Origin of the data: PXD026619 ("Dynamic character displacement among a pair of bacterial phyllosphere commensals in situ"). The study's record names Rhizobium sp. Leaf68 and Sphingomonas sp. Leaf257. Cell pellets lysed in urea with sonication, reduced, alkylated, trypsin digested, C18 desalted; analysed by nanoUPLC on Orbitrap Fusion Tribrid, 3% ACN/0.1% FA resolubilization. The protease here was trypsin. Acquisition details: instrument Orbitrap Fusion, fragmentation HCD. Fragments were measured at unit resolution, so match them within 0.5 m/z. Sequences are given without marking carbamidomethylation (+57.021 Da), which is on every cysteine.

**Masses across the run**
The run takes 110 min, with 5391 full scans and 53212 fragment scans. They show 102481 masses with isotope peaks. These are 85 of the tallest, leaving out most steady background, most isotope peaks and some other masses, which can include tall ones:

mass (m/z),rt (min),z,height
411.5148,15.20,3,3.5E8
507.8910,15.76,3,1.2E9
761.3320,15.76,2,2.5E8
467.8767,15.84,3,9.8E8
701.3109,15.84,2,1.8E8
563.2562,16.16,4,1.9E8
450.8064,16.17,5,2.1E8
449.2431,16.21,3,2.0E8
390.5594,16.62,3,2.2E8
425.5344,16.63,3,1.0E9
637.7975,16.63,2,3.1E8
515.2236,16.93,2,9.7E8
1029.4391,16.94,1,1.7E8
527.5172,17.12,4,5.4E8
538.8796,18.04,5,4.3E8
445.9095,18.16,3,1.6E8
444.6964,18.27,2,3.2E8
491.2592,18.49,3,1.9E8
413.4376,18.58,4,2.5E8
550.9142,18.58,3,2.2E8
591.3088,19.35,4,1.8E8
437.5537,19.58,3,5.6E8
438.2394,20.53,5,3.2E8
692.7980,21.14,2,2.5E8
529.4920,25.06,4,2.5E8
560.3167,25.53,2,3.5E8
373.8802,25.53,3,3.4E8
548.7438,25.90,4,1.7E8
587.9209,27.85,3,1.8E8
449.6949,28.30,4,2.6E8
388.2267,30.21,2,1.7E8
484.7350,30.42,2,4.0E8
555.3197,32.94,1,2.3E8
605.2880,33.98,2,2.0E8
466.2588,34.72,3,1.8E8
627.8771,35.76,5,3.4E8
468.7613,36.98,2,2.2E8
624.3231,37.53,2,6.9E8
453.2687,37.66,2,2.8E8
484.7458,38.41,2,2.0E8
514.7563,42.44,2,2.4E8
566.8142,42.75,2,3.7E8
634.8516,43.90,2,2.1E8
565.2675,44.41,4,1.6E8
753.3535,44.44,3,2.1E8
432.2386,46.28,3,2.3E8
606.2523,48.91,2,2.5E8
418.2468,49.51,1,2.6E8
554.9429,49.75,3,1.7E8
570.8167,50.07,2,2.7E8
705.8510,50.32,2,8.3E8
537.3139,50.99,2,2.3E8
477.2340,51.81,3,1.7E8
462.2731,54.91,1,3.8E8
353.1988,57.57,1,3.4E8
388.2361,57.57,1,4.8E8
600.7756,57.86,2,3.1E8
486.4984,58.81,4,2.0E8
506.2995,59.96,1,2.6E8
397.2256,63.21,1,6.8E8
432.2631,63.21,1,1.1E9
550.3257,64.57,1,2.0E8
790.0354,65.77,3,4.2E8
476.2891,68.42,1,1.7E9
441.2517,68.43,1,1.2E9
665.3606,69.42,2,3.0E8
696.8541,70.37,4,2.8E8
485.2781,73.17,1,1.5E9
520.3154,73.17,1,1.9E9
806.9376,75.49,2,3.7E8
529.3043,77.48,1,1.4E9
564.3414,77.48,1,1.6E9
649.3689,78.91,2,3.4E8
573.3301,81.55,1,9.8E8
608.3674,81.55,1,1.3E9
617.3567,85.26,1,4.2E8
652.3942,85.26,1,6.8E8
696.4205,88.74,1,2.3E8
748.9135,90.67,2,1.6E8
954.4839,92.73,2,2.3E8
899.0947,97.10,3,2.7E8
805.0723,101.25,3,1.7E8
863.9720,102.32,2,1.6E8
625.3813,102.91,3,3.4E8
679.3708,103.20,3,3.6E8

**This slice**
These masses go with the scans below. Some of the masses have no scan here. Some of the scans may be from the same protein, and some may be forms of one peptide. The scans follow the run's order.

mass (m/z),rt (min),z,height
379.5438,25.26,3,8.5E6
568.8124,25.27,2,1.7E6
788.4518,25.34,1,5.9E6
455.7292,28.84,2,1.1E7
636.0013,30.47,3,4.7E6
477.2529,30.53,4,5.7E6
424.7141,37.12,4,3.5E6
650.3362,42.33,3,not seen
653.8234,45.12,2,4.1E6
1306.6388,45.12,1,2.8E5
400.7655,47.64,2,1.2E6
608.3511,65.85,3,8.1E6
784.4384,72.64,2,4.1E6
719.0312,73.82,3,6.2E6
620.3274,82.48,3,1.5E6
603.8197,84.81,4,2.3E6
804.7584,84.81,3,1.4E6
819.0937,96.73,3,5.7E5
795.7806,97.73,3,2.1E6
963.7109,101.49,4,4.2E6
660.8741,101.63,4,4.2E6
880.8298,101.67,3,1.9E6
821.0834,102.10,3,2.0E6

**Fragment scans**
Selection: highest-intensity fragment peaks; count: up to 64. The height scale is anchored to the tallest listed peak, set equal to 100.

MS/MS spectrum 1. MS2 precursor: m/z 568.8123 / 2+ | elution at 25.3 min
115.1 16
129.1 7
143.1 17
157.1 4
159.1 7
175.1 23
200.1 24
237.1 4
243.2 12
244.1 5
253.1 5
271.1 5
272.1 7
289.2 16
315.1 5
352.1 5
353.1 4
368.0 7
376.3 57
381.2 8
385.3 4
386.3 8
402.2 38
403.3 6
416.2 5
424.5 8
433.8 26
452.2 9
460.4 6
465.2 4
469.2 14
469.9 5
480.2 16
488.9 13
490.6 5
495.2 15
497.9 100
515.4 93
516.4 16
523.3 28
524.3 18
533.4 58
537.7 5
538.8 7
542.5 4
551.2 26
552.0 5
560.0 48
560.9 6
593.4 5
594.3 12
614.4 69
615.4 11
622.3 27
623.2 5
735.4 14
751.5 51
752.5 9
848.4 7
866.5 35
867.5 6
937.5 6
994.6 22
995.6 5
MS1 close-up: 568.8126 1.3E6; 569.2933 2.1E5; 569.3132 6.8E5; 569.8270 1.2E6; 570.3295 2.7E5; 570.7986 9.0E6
Fragment assignments: 497.9 (y9^2), 515.4 (y4), 614.4 (y5), 533.4 (y10^2), 376.3 (y6^2), 751.5 (y6), 560.0 (precursor-18^2), 402.2 (y3), 866.5 (y7), 523.3 (b6), 622.3 (b7), 433.8 (y7^2), 200.1 (b3), 175.1 (y1), 994.6 (y9), 143.1 (b2), 115.1 (a2), 289.2 (y2), 516.4 (y4 13C), 495.2 (a6), 469.2 (y8^2), 735.4 (b8), 488.9 (y9-18^2), 594.3 (a7), 243.2 (a4), 615.4 (y5 13C), 752.5 (y6 13C), 386.3 (b5), 272.1 (y2-17), 937.5 (y8), 403.3 (y3 13C), 867.5 (y7 13C), 623.2 (b7 13C), 995.6 (y9 13C), 253.1 (b4-18), 157.1 (y1-18)
Suggested sequence: AAGADHVILNR
Confidence in the match: 0.99
Source protein: Quinone oxidoreductase (N4G62_12930, A0ABU5LSM2, Sphingomonas sanguinis)

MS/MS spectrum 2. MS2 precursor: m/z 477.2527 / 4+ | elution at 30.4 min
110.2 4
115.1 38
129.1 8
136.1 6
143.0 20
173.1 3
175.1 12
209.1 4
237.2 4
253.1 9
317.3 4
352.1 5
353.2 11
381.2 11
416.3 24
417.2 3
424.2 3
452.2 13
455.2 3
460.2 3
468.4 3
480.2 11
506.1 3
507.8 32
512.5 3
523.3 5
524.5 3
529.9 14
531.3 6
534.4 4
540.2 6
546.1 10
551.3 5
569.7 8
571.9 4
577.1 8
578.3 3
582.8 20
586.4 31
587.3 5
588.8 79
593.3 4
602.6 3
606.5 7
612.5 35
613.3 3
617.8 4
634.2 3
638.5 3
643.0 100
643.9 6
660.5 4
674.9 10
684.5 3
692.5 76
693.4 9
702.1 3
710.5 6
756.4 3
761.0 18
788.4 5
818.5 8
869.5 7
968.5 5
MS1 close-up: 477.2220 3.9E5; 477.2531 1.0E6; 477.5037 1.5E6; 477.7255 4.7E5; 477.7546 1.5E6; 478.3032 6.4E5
Compared with scan 1, the neutral mass is about 769.37 Da heavier. The peaks in common include that scan's b2, b6 and y1. Moved by the same mass, divided by the ion's charge: scan 1's y6^2 to 761.0 (y13^2 here), y7^2 to 818.5 (y14^2 here).
Fragment assignments: 643.0 (y11^2), 588.8 (y16^3), 692.5 (y12^2), 115.1 (a2), 612.5 (y17^3), 507.8 (y13^3), 586.4 (y10^2), 416.3 (y4), 143.0 (b2), 582.8 (y16-18^3), 761.0 (y13^2), 529.9 (y9^2), 175.1 (y1), 546.1 (y14^3), 253.1 (b4-18), 569.7 (y15^3), 818.5 (y14^2), 531.3 (y5), 523.3 (b6), 788.4 (y7), 110.2 (Imm-H), 660.5 (y6), 317.3 (y3), 417.2 (y4 13C)
Suggested sequence: AAGADHVILNRQEDVAAR
Confidence in the match: 0.99
Source protein: a variant or close relative of Quinone oxidoreductase (N4G62_12930, A0ABU5LSM2, Sphingomonas sanguinis)

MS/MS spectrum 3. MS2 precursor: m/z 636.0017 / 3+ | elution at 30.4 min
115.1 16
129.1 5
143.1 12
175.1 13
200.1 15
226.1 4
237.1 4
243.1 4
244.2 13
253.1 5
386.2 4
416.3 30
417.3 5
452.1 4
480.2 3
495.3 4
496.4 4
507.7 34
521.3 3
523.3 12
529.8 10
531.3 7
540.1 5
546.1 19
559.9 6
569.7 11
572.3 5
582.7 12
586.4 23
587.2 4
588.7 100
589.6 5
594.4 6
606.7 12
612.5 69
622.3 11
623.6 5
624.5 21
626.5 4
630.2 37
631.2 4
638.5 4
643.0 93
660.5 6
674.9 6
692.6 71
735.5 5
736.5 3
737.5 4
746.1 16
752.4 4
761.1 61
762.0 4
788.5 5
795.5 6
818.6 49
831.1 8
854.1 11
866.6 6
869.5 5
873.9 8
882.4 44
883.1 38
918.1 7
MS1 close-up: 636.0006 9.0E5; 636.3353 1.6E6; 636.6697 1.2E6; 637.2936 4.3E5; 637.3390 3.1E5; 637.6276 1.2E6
Same neutral mass as scan 2, at another charge and at about the same time. The peaks in common include scan 2's y12^2, y13^2, y13^3, y14^2, y14^3, y15^3, y16^3 and y17^3.
Fragment assignments: 588.7 (y16^3), 643.0 (y11^2), 692.6 (y12^2), 612.5 (y17^3), 761.1 (y13^2), 818.6 (y14^2), 882.4 (y16^2), 630.2 (precursor-18^3), 507.7 (y13^3), 416.3 (y4), 586.4 (y10^2), 546.1 (y14^3), 746.1 (b14^2), 115.1 (a2), 200.1 (b3), 175.1 (y1), 523.3 (b6), 143.1 (b2), 622.3 (b7), 854.1 (y15^2), 569.7 (y15^3), 529.8 (y9^2), 831.1 (b16^2), 531.3 (y5), 918.1 (y17^2), 866.6 (b17^2), 795.5 (b15^2), 559.9 (b11^2), 660.5 (y6), 788.5 (y7), 417.3 (y4 13C), 735.5 (b8), 243.1 (a4), 495.3 (a6), 386.2 (b5)
Suggested sequence: AAGADHVILNRQEDVAAR
Confidence in the match: 0.99
Source protein: a variant or close relative of Quinone oxidoreductase (N4G62_12930, A0ABU5LSM2, Sphingomonas sanguinis)

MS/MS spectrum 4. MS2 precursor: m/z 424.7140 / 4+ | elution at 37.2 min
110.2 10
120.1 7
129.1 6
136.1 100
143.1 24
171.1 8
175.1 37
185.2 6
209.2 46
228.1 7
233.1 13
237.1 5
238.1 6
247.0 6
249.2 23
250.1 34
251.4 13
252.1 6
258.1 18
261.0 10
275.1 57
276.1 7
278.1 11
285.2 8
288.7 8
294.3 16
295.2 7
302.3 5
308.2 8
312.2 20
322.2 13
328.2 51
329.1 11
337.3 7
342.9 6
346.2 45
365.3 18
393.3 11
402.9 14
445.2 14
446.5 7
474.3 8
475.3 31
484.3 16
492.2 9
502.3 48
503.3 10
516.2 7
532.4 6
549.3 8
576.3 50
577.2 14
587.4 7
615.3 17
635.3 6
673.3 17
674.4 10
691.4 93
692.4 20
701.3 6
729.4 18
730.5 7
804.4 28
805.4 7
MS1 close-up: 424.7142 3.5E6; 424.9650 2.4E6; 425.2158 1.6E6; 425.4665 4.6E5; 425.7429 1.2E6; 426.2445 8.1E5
Fragment assignments: 136.1 (Imm-Y), 691.4 (y5), 275.1 (b2), 328.2 (b3-18), 576.3 (y4), 502.3 (b5), 346.2 (b3), 175.1 (y1), 475.3 (y3), 804.4 (y6), 692.4 (y5 13C), 312.2 (y2), 365.3 (b7^2), 729.4 (b7), 615.3 (b6), 673.3 (y5-18), 484.3 (y7^2 or b5-18), 294.3 (y2-18), 402.9 (y6^2), 445.2 (b4), 577.2 (y4 13C), 288.7 (y4^2), 474.3 (a5), 308.2 (b6^2), 587.4 (a6), 805.4 (y6 13C), 730.5 (b7 13C)
Suggested sequence: HHAVGLNYIDTYHR
Confidence in the match: 0.99
Source protein: Quinone oxidoreductase (N4G62_12930, A0ABU5LSM2, Sphingomonas sanguinis)

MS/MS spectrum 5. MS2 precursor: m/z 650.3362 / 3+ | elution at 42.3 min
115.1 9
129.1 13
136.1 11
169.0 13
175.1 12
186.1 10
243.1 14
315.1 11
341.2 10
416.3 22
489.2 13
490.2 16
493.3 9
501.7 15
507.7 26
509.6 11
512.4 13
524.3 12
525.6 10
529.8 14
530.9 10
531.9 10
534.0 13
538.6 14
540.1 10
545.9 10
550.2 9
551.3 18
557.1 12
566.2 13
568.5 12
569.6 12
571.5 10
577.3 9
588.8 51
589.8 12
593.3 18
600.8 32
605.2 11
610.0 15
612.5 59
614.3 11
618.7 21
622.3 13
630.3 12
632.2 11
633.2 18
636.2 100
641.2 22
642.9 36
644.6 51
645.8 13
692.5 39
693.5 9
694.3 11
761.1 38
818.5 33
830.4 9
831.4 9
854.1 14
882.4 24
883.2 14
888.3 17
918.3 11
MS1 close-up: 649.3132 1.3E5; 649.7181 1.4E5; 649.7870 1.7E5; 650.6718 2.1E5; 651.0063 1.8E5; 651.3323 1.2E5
Compared with scan 3, the neutral mass is about 43.00 Da heavier. Shared peaks include that scan's y12^2, y13^2, y14^2, y15^2, y16^2, y16^3, y17^2 and y17^3. Shifted by that mass, divided by the ion's charge: scan 3's b2 to 186.1, b3 to 243.1, b6 to 566.2, b17^2 to 888.3.
Fragment assignments: 612.5 (y17^3), 644.6 (precursor-18^3), 588.8 (y16^3), 692.5 (y12^2), 761.1 (y13^2), 642.9 (y11^2), 818.5 (y14^2), 882.4 (y16^2), 416.3 (y4), 888.3 (b17^2), 854.1 (y15^2), 529.8 (y9^2), 243.1 (b3), 566.2 (b6), 175.1 (y1), 918.3 (y17^2), 186.1 (b2), 115.1 (b1)
Suggested sequence: (carb)-AAGADHVILNRQEDVAAR
Confidence in the match: 0.85
Close rivals: none of these (0.15)
Source protein: a variant or close relative of Quinone oxidoreductase (N4G62_12930, A0ABU5LSM2, Sphingomonas sanguinis)

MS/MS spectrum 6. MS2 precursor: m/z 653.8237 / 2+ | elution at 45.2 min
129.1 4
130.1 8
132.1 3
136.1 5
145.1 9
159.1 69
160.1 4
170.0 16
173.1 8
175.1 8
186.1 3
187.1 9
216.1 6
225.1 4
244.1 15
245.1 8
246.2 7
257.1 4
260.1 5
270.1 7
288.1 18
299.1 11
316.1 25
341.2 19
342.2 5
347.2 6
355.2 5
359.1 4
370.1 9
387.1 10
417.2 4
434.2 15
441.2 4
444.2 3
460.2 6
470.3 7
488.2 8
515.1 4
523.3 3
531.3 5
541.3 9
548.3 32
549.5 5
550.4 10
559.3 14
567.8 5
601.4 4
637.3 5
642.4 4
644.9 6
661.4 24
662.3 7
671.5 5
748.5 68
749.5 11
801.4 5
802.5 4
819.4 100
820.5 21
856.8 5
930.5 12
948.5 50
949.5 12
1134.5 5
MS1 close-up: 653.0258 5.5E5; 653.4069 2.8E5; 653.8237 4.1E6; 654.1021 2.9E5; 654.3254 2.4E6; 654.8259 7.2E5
Fragment assignments: 819.4 (y8), 159.1 (Imm-W), 748.5 (y7), 948.5 (y9), 548.3 (y5), 661.4 (y6), 820.5 (y8 13C), 341.2 (b3-18), 434.2 (y4), 559.3 (b5), 949.5 (y9 13C), 930.5 (y9-18), 749.5 (y7 13C), 541.3 (b5-18), 145.1 (a2), 488.2 (b4), 173.1 (b2), 175.1 (y1), 246.2 (y2), 470.3 (b4-18), 662.3 (y6 13C), 644.9 (precursor-18^2), 460.2 (a4), 347.2 (y3), 1134.5 (y10), 567.8 (y10^2), 549.5 (y5 13C), 801.4 (y8-18), 417.2 (y4-17), 359.1 (b3)
Suggested sequence: ATWEASLNSTAR
Confidence in the match: 0.99
Source protein: a variant or close relative of Quinone oxidoreductase (N4G62_12930, A0ABU5LSM2, Sphingomonas sanguinis)

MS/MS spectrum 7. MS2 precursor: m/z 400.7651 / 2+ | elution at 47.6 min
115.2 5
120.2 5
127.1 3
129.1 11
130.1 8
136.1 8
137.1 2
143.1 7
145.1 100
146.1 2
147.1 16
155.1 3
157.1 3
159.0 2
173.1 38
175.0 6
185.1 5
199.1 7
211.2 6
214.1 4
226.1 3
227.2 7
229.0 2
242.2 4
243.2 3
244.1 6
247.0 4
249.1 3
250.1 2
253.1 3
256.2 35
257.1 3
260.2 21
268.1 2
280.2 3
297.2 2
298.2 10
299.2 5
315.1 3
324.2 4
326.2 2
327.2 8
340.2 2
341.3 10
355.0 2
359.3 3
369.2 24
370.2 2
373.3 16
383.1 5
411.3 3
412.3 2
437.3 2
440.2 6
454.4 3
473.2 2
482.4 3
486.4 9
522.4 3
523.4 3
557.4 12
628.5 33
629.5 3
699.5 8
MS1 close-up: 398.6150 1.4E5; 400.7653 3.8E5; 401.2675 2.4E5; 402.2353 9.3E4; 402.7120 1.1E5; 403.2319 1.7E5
Fragment assignments: 145.1 (a2), 173.1 (b2), 628.5 (y6), 260.2 (y2), 373.3 (y3), 147.1 (y1), 557.4 (y5), 129.1 (y1-18), 486.4 (y4), 699.5 (y7), 244.1 (b3), 242.2 (y2-18), 523.4 (b6-18), 226.1 (b3-18), 155.1 (b2-18), 629.5 (y6 13C), 315.1 (b4), 297.2 (b4-18)
Suggested sequence: TAAAILLK
Confidence in the match: 0.99
Source protein: Quinone oxidoreductase (N4G62_12930, A0ABU5LSM2, Sphingomonas sanguinis)

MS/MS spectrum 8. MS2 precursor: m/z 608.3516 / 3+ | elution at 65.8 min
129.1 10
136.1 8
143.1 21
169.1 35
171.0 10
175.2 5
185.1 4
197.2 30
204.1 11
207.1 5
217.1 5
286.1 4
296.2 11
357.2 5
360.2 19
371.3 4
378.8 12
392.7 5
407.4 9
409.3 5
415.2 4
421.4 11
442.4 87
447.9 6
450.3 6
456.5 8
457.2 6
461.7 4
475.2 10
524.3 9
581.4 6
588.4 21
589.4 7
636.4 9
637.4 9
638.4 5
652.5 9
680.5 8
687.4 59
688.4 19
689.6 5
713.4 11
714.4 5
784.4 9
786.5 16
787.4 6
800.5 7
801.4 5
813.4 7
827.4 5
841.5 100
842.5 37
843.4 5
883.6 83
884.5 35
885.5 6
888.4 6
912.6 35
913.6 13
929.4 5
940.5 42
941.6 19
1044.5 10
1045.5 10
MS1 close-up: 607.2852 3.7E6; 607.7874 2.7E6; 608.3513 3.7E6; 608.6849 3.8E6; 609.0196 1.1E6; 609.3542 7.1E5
Fragment assignments: 841.5 (b9), 442.4 (y9^2), 883.6 (y9), 687.4 (y7), 940.5 (b10), 842.5 (b9 13C), 884.5 (y9 13C), 588.4 (y6), 688.4 (y7 13C), 360.2 (y4), 941.6 (b10 13C), 786.5 (y8), 421.4 (b9^2), 204.1 (y2), 713.4 (b7), 475.2 (y5), 784.4 (b8 or y17^2), 589.4 (y6 13C), 581.4 (b5-18), 787.4 (y8 13C), 457.2 (y5-18), 392.7 (b8^2), 714.4 (b7 13C)
Suggested sequence: VREITGGAGVPVVLDGVGK
Confidence in the match: 0.99
Source protein: Quinone oxidoreductase (N4G62_12930, A0ABU5LSM2, Sphingomonas sanguinis)

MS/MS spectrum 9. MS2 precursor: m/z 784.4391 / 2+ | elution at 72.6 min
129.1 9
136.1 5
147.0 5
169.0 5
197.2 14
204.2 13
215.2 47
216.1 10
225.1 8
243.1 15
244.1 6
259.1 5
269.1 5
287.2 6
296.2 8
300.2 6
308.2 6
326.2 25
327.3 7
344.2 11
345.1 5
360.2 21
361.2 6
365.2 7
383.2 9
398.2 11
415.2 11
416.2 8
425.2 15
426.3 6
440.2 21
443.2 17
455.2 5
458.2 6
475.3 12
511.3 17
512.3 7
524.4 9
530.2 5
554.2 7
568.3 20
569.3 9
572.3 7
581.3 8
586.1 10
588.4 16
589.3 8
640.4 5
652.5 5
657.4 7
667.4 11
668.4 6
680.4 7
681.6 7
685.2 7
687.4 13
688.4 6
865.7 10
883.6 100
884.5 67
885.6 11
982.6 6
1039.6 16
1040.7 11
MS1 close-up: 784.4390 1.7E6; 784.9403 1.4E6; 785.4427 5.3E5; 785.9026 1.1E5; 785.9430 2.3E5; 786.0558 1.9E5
Against scan 8, this peptide measures about 255.17 Da lighter. Recurring here: scan 8's y2, y4, y5, y6, y7 and y9. Moved by the same mass: scan 8's b10 to 685.2 (b8 here).
Fragment assignments: 883.6 (y9), 884.5 (y9 13C), 215.2 (a2), 326.2 (b3-18), 440.2 (b5-18), 360.2 (y4), 568.3 (b7-18), 511.3 (b6-18), 588.4 (y6), 1039.6 (y11), 243.1 (b2), 204.2 (y2), 687.4 (y7), 475.3 (y5), 1040.7 (y11 13C), 344.2 (b3), 667.4 (b8-18), 569.3 (b7-18 13C), 383.2 (b4-18), 129.1 (y1-18), 589.3 (y6 13C), 225.1 (b2-18), 657.4 (a8), 512.3 (b6-18 13C), 685.2 (b8), 982.6 (y10), 361.2 (y4 13C), 688.4 (y7 13C), 147.0 (y1)
Suggested sequence: EITGGAGVPVVLDGVGK
Confidence in the match: 0.99
Source protein: Quinone oxidoreductase (N4G62_12930, A0ABU5LSM2, Sphingomonas sanguinis)

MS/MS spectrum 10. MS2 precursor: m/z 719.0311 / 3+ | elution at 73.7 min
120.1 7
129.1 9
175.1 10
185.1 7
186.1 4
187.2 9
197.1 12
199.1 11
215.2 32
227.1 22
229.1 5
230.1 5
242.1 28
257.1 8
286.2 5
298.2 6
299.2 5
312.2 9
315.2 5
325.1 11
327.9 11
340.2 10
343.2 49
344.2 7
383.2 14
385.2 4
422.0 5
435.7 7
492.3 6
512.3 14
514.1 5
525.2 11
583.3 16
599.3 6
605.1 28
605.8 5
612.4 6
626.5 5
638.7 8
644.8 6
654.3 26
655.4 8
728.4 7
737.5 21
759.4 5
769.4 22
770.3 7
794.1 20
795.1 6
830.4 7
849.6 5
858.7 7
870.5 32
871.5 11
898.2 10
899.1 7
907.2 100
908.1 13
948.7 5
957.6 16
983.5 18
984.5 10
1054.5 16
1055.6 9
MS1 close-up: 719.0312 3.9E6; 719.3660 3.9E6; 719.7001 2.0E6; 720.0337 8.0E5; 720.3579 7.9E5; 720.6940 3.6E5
Fragment assignments: 907.2 (y17^2), 343.2 (b4), 870.5 (y8), 242.1 (b3), 605.1 (y17^3), 654.3 (y6), 769.4 (y7), 737.5 (y14^2), 794.1 (y15^2), 983.5 (y9), 957.6 (y18^2), 583.3 (y5), 1054.5 (y10), 383.2 (y3), 512.3 (y4), 871.5 (y8 13C), 327.9 (y6^2), 325.1 (b4-18), 984.5 (y9 13C), 175.1 (y1), 898.2 (y17-18^2), 1055.6 (y10 13C), 312.2 (y2), 129.1 (b2), 638.7 (y18^3), 655.4 (y6 13C), 770.3 (y7 13C), 120.1 (Imm-F), 435.7 (y8^2), 728.4 (y14-18^2), 858.7 (y16^2), 644.8 (y12^2), 315.2 (a4), 385.2 (y7^2)
Suggested sequence: GAITPEIGQSFALTDAAEAHR
Confidence in the match: 0.99
Source protein: Quinone oxidoreductase (N4G62_12930, A0ABU5LSM2, Sphingomonas sanguinis)

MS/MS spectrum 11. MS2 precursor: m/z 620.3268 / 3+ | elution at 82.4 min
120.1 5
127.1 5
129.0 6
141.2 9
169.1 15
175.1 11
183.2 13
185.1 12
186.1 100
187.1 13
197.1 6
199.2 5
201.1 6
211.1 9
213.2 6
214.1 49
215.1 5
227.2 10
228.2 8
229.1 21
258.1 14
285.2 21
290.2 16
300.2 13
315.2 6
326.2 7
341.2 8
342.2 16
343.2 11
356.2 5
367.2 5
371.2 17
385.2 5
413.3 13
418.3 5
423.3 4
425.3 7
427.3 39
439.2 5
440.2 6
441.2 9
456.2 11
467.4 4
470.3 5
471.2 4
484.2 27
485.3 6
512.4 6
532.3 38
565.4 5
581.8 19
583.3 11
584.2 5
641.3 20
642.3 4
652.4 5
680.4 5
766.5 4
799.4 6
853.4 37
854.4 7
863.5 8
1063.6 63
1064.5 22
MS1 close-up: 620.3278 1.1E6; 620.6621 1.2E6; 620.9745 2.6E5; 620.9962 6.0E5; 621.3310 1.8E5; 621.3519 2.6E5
Fragment assignments: 186.1 (a2), 1063.6 (y9), 214.1 (b2), 427.3 (y7^2), 532.3 (y9^2), 853.4 (y7), 484.2 (y8^2), 1064.5 (y9 13C), 285.2 (b3), 641.3 (y5), 581.8 (y10^2), 290.2 (y2), 175.1 (y1), 854.4 (y7 13C), 197.1 (b2-17), 356.2 (b4), 680.4 (b7-17), 471.2 (b5), 642.3 (y5 13C)
Suggested sequence: NVAADLLVPLPDHVDDR
Confidence in the match: 0.99
Source protein: Quinone oxidoreductase (N4G62_12930, A0ABU5LSM2, Sphingomonas sanguinis)

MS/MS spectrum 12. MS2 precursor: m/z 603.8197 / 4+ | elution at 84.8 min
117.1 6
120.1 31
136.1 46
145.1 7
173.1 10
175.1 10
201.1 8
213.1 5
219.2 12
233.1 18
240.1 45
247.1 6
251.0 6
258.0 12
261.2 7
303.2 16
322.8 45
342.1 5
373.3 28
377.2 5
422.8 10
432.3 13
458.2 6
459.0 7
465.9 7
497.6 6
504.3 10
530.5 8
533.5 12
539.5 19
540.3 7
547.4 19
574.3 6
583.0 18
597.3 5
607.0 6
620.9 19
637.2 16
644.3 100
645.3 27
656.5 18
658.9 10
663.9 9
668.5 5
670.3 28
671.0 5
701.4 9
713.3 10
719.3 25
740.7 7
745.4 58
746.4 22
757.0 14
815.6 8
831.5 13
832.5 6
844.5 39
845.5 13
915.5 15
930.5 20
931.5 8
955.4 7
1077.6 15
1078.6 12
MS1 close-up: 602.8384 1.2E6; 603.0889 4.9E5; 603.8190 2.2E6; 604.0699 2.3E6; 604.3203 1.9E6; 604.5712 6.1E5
Fragment assignments: 644.3 (y5), 745.4 (y6), 136.1 (Imm-Y), 322.8 (y5^2), 240.1 (b3-18), 844.5 (y7), 120.1 (Imm-F), 373.3 (y6^2), 645.3 (y5 13C), 746.4 (y6 13C), 547.4 (y4), 637.2 (y16^3), 303.2 (y2), 915.5 (y8), 757.0 (y19^3), 432.3 (y3), 845.5 (y7 13C), 258.0 (b3), 422.8 (y7^2), 658.9 (b12-18^2), 504.3 (b5), 175.1 (y1), 145.1 (b2), 458.2 (y8^2), 117.1 (a2), 597.3 (y10^2), 377.2 (a4)
Suggested sequence: GSLFVTRPTLFDYAVTPDEKR
Confidence in the match: 0.99
Source protein: Quinone oxidoreductase (N4G62_12930, A0ABU5LSM2, Sphingomonas sanguinis)

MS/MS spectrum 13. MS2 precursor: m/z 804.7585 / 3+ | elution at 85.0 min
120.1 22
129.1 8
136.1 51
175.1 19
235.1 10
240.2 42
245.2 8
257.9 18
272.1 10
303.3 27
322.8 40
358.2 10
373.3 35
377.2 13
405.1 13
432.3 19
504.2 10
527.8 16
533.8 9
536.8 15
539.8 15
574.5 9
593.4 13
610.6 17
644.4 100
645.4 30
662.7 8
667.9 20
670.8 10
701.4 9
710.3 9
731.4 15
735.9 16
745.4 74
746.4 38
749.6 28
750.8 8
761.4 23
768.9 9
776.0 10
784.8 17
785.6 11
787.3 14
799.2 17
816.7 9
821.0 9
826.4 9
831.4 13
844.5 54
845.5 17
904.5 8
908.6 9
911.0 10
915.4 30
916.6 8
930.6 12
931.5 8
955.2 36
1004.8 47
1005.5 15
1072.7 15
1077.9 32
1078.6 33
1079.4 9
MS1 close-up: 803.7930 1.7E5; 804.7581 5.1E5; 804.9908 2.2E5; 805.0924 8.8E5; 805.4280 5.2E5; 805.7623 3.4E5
Same neutral mass as scan 12, in a different charge state and at about the same time. Recurring here: scan 12's y2, y3, y5, y5^2, y6, y6^2, y7 and y8.
Fragment assignments: 644.4 (y5), 745.4 (y6), 844.5 (y7), 136.1 (Imm-Y), 1004.8 (y17^2), 240.2 (b3-18), 322.8 (y5^2), 746.4 (y6 13C), 955.2 (y16^2), 373.3 (y6^2), 1078.6 (y9), 1077.9 (y18^2), 915.4 (y8), 645.4 (y5 13C), 749.6 (b13^2), 303.3 (y2), 761.4 (b7), 120.1 (Imm-F), 667.9 (b12^2), 432.3 (y3), 175.1 (y1), 845.5 (y7 13C), 799.2 (precursor-18^3), 610.6 (b11^2), 1072.7 (b10), 539.8 (y9^2), 536.8 (b10^2), 405.1 (b4), 504.2 (b5), 670.8 (y11^2), 776.0 (b14-18^2), 826.4 (y14^2 or y7-18), 916.6 (y8 13C), 904.5 (y15^2)
Suggested sequence: GSLFVTRPTLFDYAVTPDEKR
Confidence in the match: 0.99
Source protein: Quinone oxidoreductase (N4G62_12930, A0ABU5LSM2, Sphingomonas sanguinis)

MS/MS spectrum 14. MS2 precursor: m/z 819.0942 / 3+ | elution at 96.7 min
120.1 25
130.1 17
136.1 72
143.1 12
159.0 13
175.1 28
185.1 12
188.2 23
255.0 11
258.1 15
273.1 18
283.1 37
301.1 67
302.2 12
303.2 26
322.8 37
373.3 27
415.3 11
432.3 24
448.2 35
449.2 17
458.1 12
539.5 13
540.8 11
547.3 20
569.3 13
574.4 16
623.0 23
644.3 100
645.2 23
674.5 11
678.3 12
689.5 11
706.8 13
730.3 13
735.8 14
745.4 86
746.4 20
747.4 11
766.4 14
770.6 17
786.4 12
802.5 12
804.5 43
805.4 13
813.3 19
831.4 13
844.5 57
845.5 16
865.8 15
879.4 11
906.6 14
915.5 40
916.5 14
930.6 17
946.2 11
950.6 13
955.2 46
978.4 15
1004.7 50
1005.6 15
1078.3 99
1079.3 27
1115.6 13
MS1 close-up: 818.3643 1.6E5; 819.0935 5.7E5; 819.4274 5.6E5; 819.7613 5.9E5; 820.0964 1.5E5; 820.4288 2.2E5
Relative to scan 13, this peptide measures about 43.01 Da heavier. Shared peaks include that scan's y5, y5^2, y6, y6^2, y7, y8, y17^2 and y18^2. Shifted by that mass, divided by the ion's charge: scan 13's b4 to 448.2, b7 to 804.5, b10 to 1115.6, b12^2 to 689.5.
Fragment assignments: 644.3 (y5), 1078.3 (y18^2), 745.4 (y6), 136.1 (Imm-Y), 301.1 (b3), 844.5 (y7), 1004.7 (y17^2), 955.2 (y16^2 or b17^2), 804.5 (b7), 915.5 (y8), 283.1 (b3-18), 322.8 (y5^2), 448.2 (b4), 175.1 (y1), 373.3 (y6^2), 303.2 (y2), 120.1 (Imm-F), 432.3 (y3), 623.0 (b11-18^2), 188.2 (b2), 645.2 (y5 13C), 547.3 (y4 or b5), 746.4 (y6 13C), 813.3 (precursor-18^3), 273.1 (a3), 845.5 (y7 13C), 916.5 (y8 13C), 906.6 (b16^2), 805.4 (b7 13C), 1115.6 (b10), 786.4 (b7-18), 689.5 (b12^2), 415.3 (y3-17), 946.2 (b17-18^2 or y16-18^2)
Suggested sequence: (carb)-GSLFVTRPTLFDYAVTPDEKR
Confidence in the match: 0.85
Close rivals: none of these (0.15)
Source protein: Quinone oxidoreductase (N4G62_12930, A0ABU5LSM2, Sphingomonas sanguinis)

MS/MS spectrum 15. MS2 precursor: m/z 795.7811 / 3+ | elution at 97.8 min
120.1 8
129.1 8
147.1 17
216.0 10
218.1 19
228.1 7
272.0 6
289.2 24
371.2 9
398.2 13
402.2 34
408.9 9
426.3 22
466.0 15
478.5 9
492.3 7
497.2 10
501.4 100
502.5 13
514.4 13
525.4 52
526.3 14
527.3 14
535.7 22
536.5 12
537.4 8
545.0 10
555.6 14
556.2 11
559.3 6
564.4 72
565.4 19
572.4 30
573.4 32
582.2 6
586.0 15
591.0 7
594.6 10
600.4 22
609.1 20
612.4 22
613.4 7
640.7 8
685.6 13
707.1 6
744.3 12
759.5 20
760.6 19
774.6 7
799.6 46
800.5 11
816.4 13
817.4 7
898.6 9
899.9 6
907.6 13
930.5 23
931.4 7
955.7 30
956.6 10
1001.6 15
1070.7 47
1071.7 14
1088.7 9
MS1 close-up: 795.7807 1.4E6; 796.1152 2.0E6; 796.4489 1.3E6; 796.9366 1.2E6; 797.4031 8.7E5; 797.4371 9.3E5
Fragment assignments: 501.4 (b10^2), 564.4 (b12-18^2), 525.4 (b5), 1070.7 (y11), 799.6 (y8), 402.2 (y4), 573.4 (b12^2), 955.7 (y10), 572.4 (y6), 289.2 (y3), 930.5 (b9), 426.3 (b4), 612.4 (b6), 759.5 (b7), 609.1 (b13^2), 218.1 (y2), 147.1 (y1), 1001.6 (b10), 466.0 (b9^2), 1071.7 (y11 13C), 526.3 (b5 13C), 685.6 (y7), 907.6 (b19^2), 816.4 (b8), 744.3 (b16^2), 800.5 (y8 13C), 545.0 (b11^2), 956.6 (y10 13C), 898.6 (y9), 478.5 (y10^2), 1088.7 (b11), 408.9 (b8^2), 120.1 (Imm-F), 613.4 (b6 13C), 817.4 (b8 13C), 931.4 (b9 13C), 707.1 (b15-18^2)
Suggested sequence: RGLVVSFGNASGAVDGVNLGILAAK
Confidence in the match: 0.99
Source protein: a variant or close relative of Quinone oxidoreductase (N4G62_12930, A0ABU5LSM2, Sphingomonas sanguinis)

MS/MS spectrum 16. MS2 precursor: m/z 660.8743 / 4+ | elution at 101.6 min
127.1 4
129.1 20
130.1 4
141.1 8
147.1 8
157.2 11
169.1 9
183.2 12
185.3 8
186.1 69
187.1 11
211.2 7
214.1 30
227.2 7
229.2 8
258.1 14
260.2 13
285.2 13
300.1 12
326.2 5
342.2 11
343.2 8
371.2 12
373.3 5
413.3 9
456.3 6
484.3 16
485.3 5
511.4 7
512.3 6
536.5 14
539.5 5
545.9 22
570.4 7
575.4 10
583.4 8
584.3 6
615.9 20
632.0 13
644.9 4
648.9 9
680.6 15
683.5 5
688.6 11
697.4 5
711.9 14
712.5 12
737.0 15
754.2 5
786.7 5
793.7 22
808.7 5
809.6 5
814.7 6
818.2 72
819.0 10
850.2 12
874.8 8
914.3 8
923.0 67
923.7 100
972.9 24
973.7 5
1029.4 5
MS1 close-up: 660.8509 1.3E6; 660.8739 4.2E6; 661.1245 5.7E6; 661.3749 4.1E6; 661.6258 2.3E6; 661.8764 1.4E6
Against scan 11, the neutral mass is about 781.51 Da heavier. Shared peaks include scan 11's b2 and b3. Shifted by that mass, divided by the ion's charge: scan 11's y7^2 to 818.2 (y15^2 here), y8^2 to 874.8 (y16^2 here), y9^2 to 923.0 (y17^2 here), y10^2 to 972.9 (y18^2 here).
Fragment assignments: 818.2 (y15^2), 186.1 (a2), 923.0 (y17^2), 214.1 (b2), 972.9 (y18^2), 545.9 (y15^3), 615.9 (y17^3), 129.1 (y1-18), 711.9 (y13^2), 536.5 (y10^2), 285.2 (b3), 260.2 (y2), 648.9 (y18^3), 147.1 (y1), 583.4 (y16^3), 874.8 (y16^2), 373.3 (y3), 1029.4 (y19^2), 697.4 (b7)
Suggested sequence: NVAADLLVPLPDHVDDRTAAAILLK
Confidence in the match: 0.99
Source protein: Quinone oxidoreductase (N4G62_12930, A0ABU5LSM2, Sphingomonas sanguinis)

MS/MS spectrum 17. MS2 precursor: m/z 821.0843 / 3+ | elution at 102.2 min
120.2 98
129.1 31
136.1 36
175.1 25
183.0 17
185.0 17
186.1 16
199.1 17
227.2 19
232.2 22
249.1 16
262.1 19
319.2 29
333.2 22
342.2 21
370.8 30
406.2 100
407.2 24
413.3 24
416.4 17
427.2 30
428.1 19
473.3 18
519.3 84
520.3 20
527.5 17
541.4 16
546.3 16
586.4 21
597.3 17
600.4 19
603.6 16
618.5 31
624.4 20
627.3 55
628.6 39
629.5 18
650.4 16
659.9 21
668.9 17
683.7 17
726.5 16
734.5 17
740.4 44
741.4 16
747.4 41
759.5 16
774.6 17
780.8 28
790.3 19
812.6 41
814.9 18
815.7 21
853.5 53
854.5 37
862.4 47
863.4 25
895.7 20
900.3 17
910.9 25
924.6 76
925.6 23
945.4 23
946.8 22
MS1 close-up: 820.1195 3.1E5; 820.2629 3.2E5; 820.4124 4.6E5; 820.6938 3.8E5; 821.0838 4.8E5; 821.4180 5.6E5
Fragment assignments: 406.2 (y4), 120.2 (Imm-F), 519.3 (y5), 924.6 (b9), 627.3 (b6), 853.5 (b8), 862.4 (y8), 740.4 (b7), 747.4 (y7), 628.6 (b12^2), 854.5 (b8 13C), 618.5 (y6), 427.2 (b8^2), 370.8 (b7^2), 319.2 (y3), 175.1 (y1), 863.4 (y8 13C), 413.3 (a4), 407.2 (y4 13C), 925.6 (b9 13C), 232.2 (y2), 342.2 (b3), 520.3 (y5 13C), 600.4 (y6-18), 741.4 (b7 13C), 603.6 (y11^2)
Suggested sequence: GRQVADLLAFNADDLDEVISSGR
Confidence in the match: 0.99
Source protein: Urea carboxylase-associated family protein (N4G62_14925, A0ABU5LTQ7, Sphingomonas sanguinis)

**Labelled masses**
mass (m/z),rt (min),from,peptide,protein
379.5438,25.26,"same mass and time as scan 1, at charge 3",AAGADHVILNR,Quinone oxidoreductase (A0ABU5LSM2)
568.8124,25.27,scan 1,AAGADHVILNR,Quinone oxidoreductase (A0ABU5LSM2)
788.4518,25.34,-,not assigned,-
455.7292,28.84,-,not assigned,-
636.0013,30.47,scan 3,AAGADHVILNRQEDVAAR,a variant or close relative of Quinone oxidoreductase (A0ABU5LSM2)
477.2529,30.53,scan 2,AAGADHVILNRQEDVAAR,a variant or close relative of Quinone oxidoreductase (A0ABU5LSM2)
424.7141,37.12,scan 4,HHAVGLNYIDTYHR,Quinone oxidoreductase (A0ABU5LSM2)
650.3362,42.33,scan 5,(carb)-AAGADHVILNRQEDVAAR,a variant or close relative of Quinone oxidoreductase (A0ABU5LSM2)
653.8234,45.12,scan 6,ATWEASLNSTAR,a variant or close relative of Quinone oxidoreductase (A0ABU5LSM2)
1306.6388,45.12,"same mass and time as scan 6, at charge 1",ATWEASLNSTAR,a variant or close relative of Quinone oxidoreductase (A0ABU5LSM2)
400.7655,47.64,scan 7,TAAAILLK,Quinone oxidoreductase (A0ABU5LSM2)
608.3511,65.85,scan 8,VREITGGAGVPVVLDGVGK,Quinone oxidoreductase (A0ABU5LSM2)
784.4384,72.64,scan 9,EITGGAGVPVVLDGVGK,Quinone oxidoreductase (A0ABU5LSM2)
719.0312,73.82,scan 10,GAITPEIGQSFALTDAAEAHR,Quinone oxidoreductase (A0ABU5LSM2)
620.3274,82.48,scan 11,NVAADLLVPLPDHVDDR,Quinone oxidoreductase (A0ABU5LSM2)
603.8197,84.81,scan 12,GSLFVTRPTLFDYAVTPDEKR,Quinone oxidoreductase (A0ABU5LSM2)
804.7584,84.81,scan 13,GSLFVTRPTLFDYAVTPDEKR,Quinone oxidoreductase (A0ABU5LSM2)
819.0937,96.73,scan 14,(carb)-GSLFVTRPTLFDYAVTPDEKR,Quinone oxidoreductase (A0ABU5LSM2)
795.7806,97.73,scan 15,RGLVVSFGNASGAVDGVNLGILAAK,a variant or close relative of Quinone oxidoreductase (A0ABU5LSM2)
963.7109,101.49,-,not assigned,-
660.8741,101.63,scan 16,NVAADLLVPLPDHVDDRTAAAILLK,Quinone oxidoreductase (A0ABU5LSM2)
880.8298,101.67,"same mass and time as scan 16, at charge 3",NVAADLLVPLPDHVDDRTAAAILLK,Quinone oxidoreductase (A0ABU5LSM2)
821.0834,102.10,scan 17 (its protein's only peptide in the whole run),GRQVADLLAFNADDLDEVISSGR,Urea carboxylase-associated family protein (A0ABU5LTQ7) (rests on one peptide)

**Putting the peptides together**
- Scans 1, 2, 3, 4, 5, 6, 7, 8, 9, 10, 11, 12, 13, 14, 15 and 16: 12 peptides of Quinone oxidoreductase (N4G62_12930, A0ABU5LSM2, Sphingomonas sanguinis) or of its close relatives.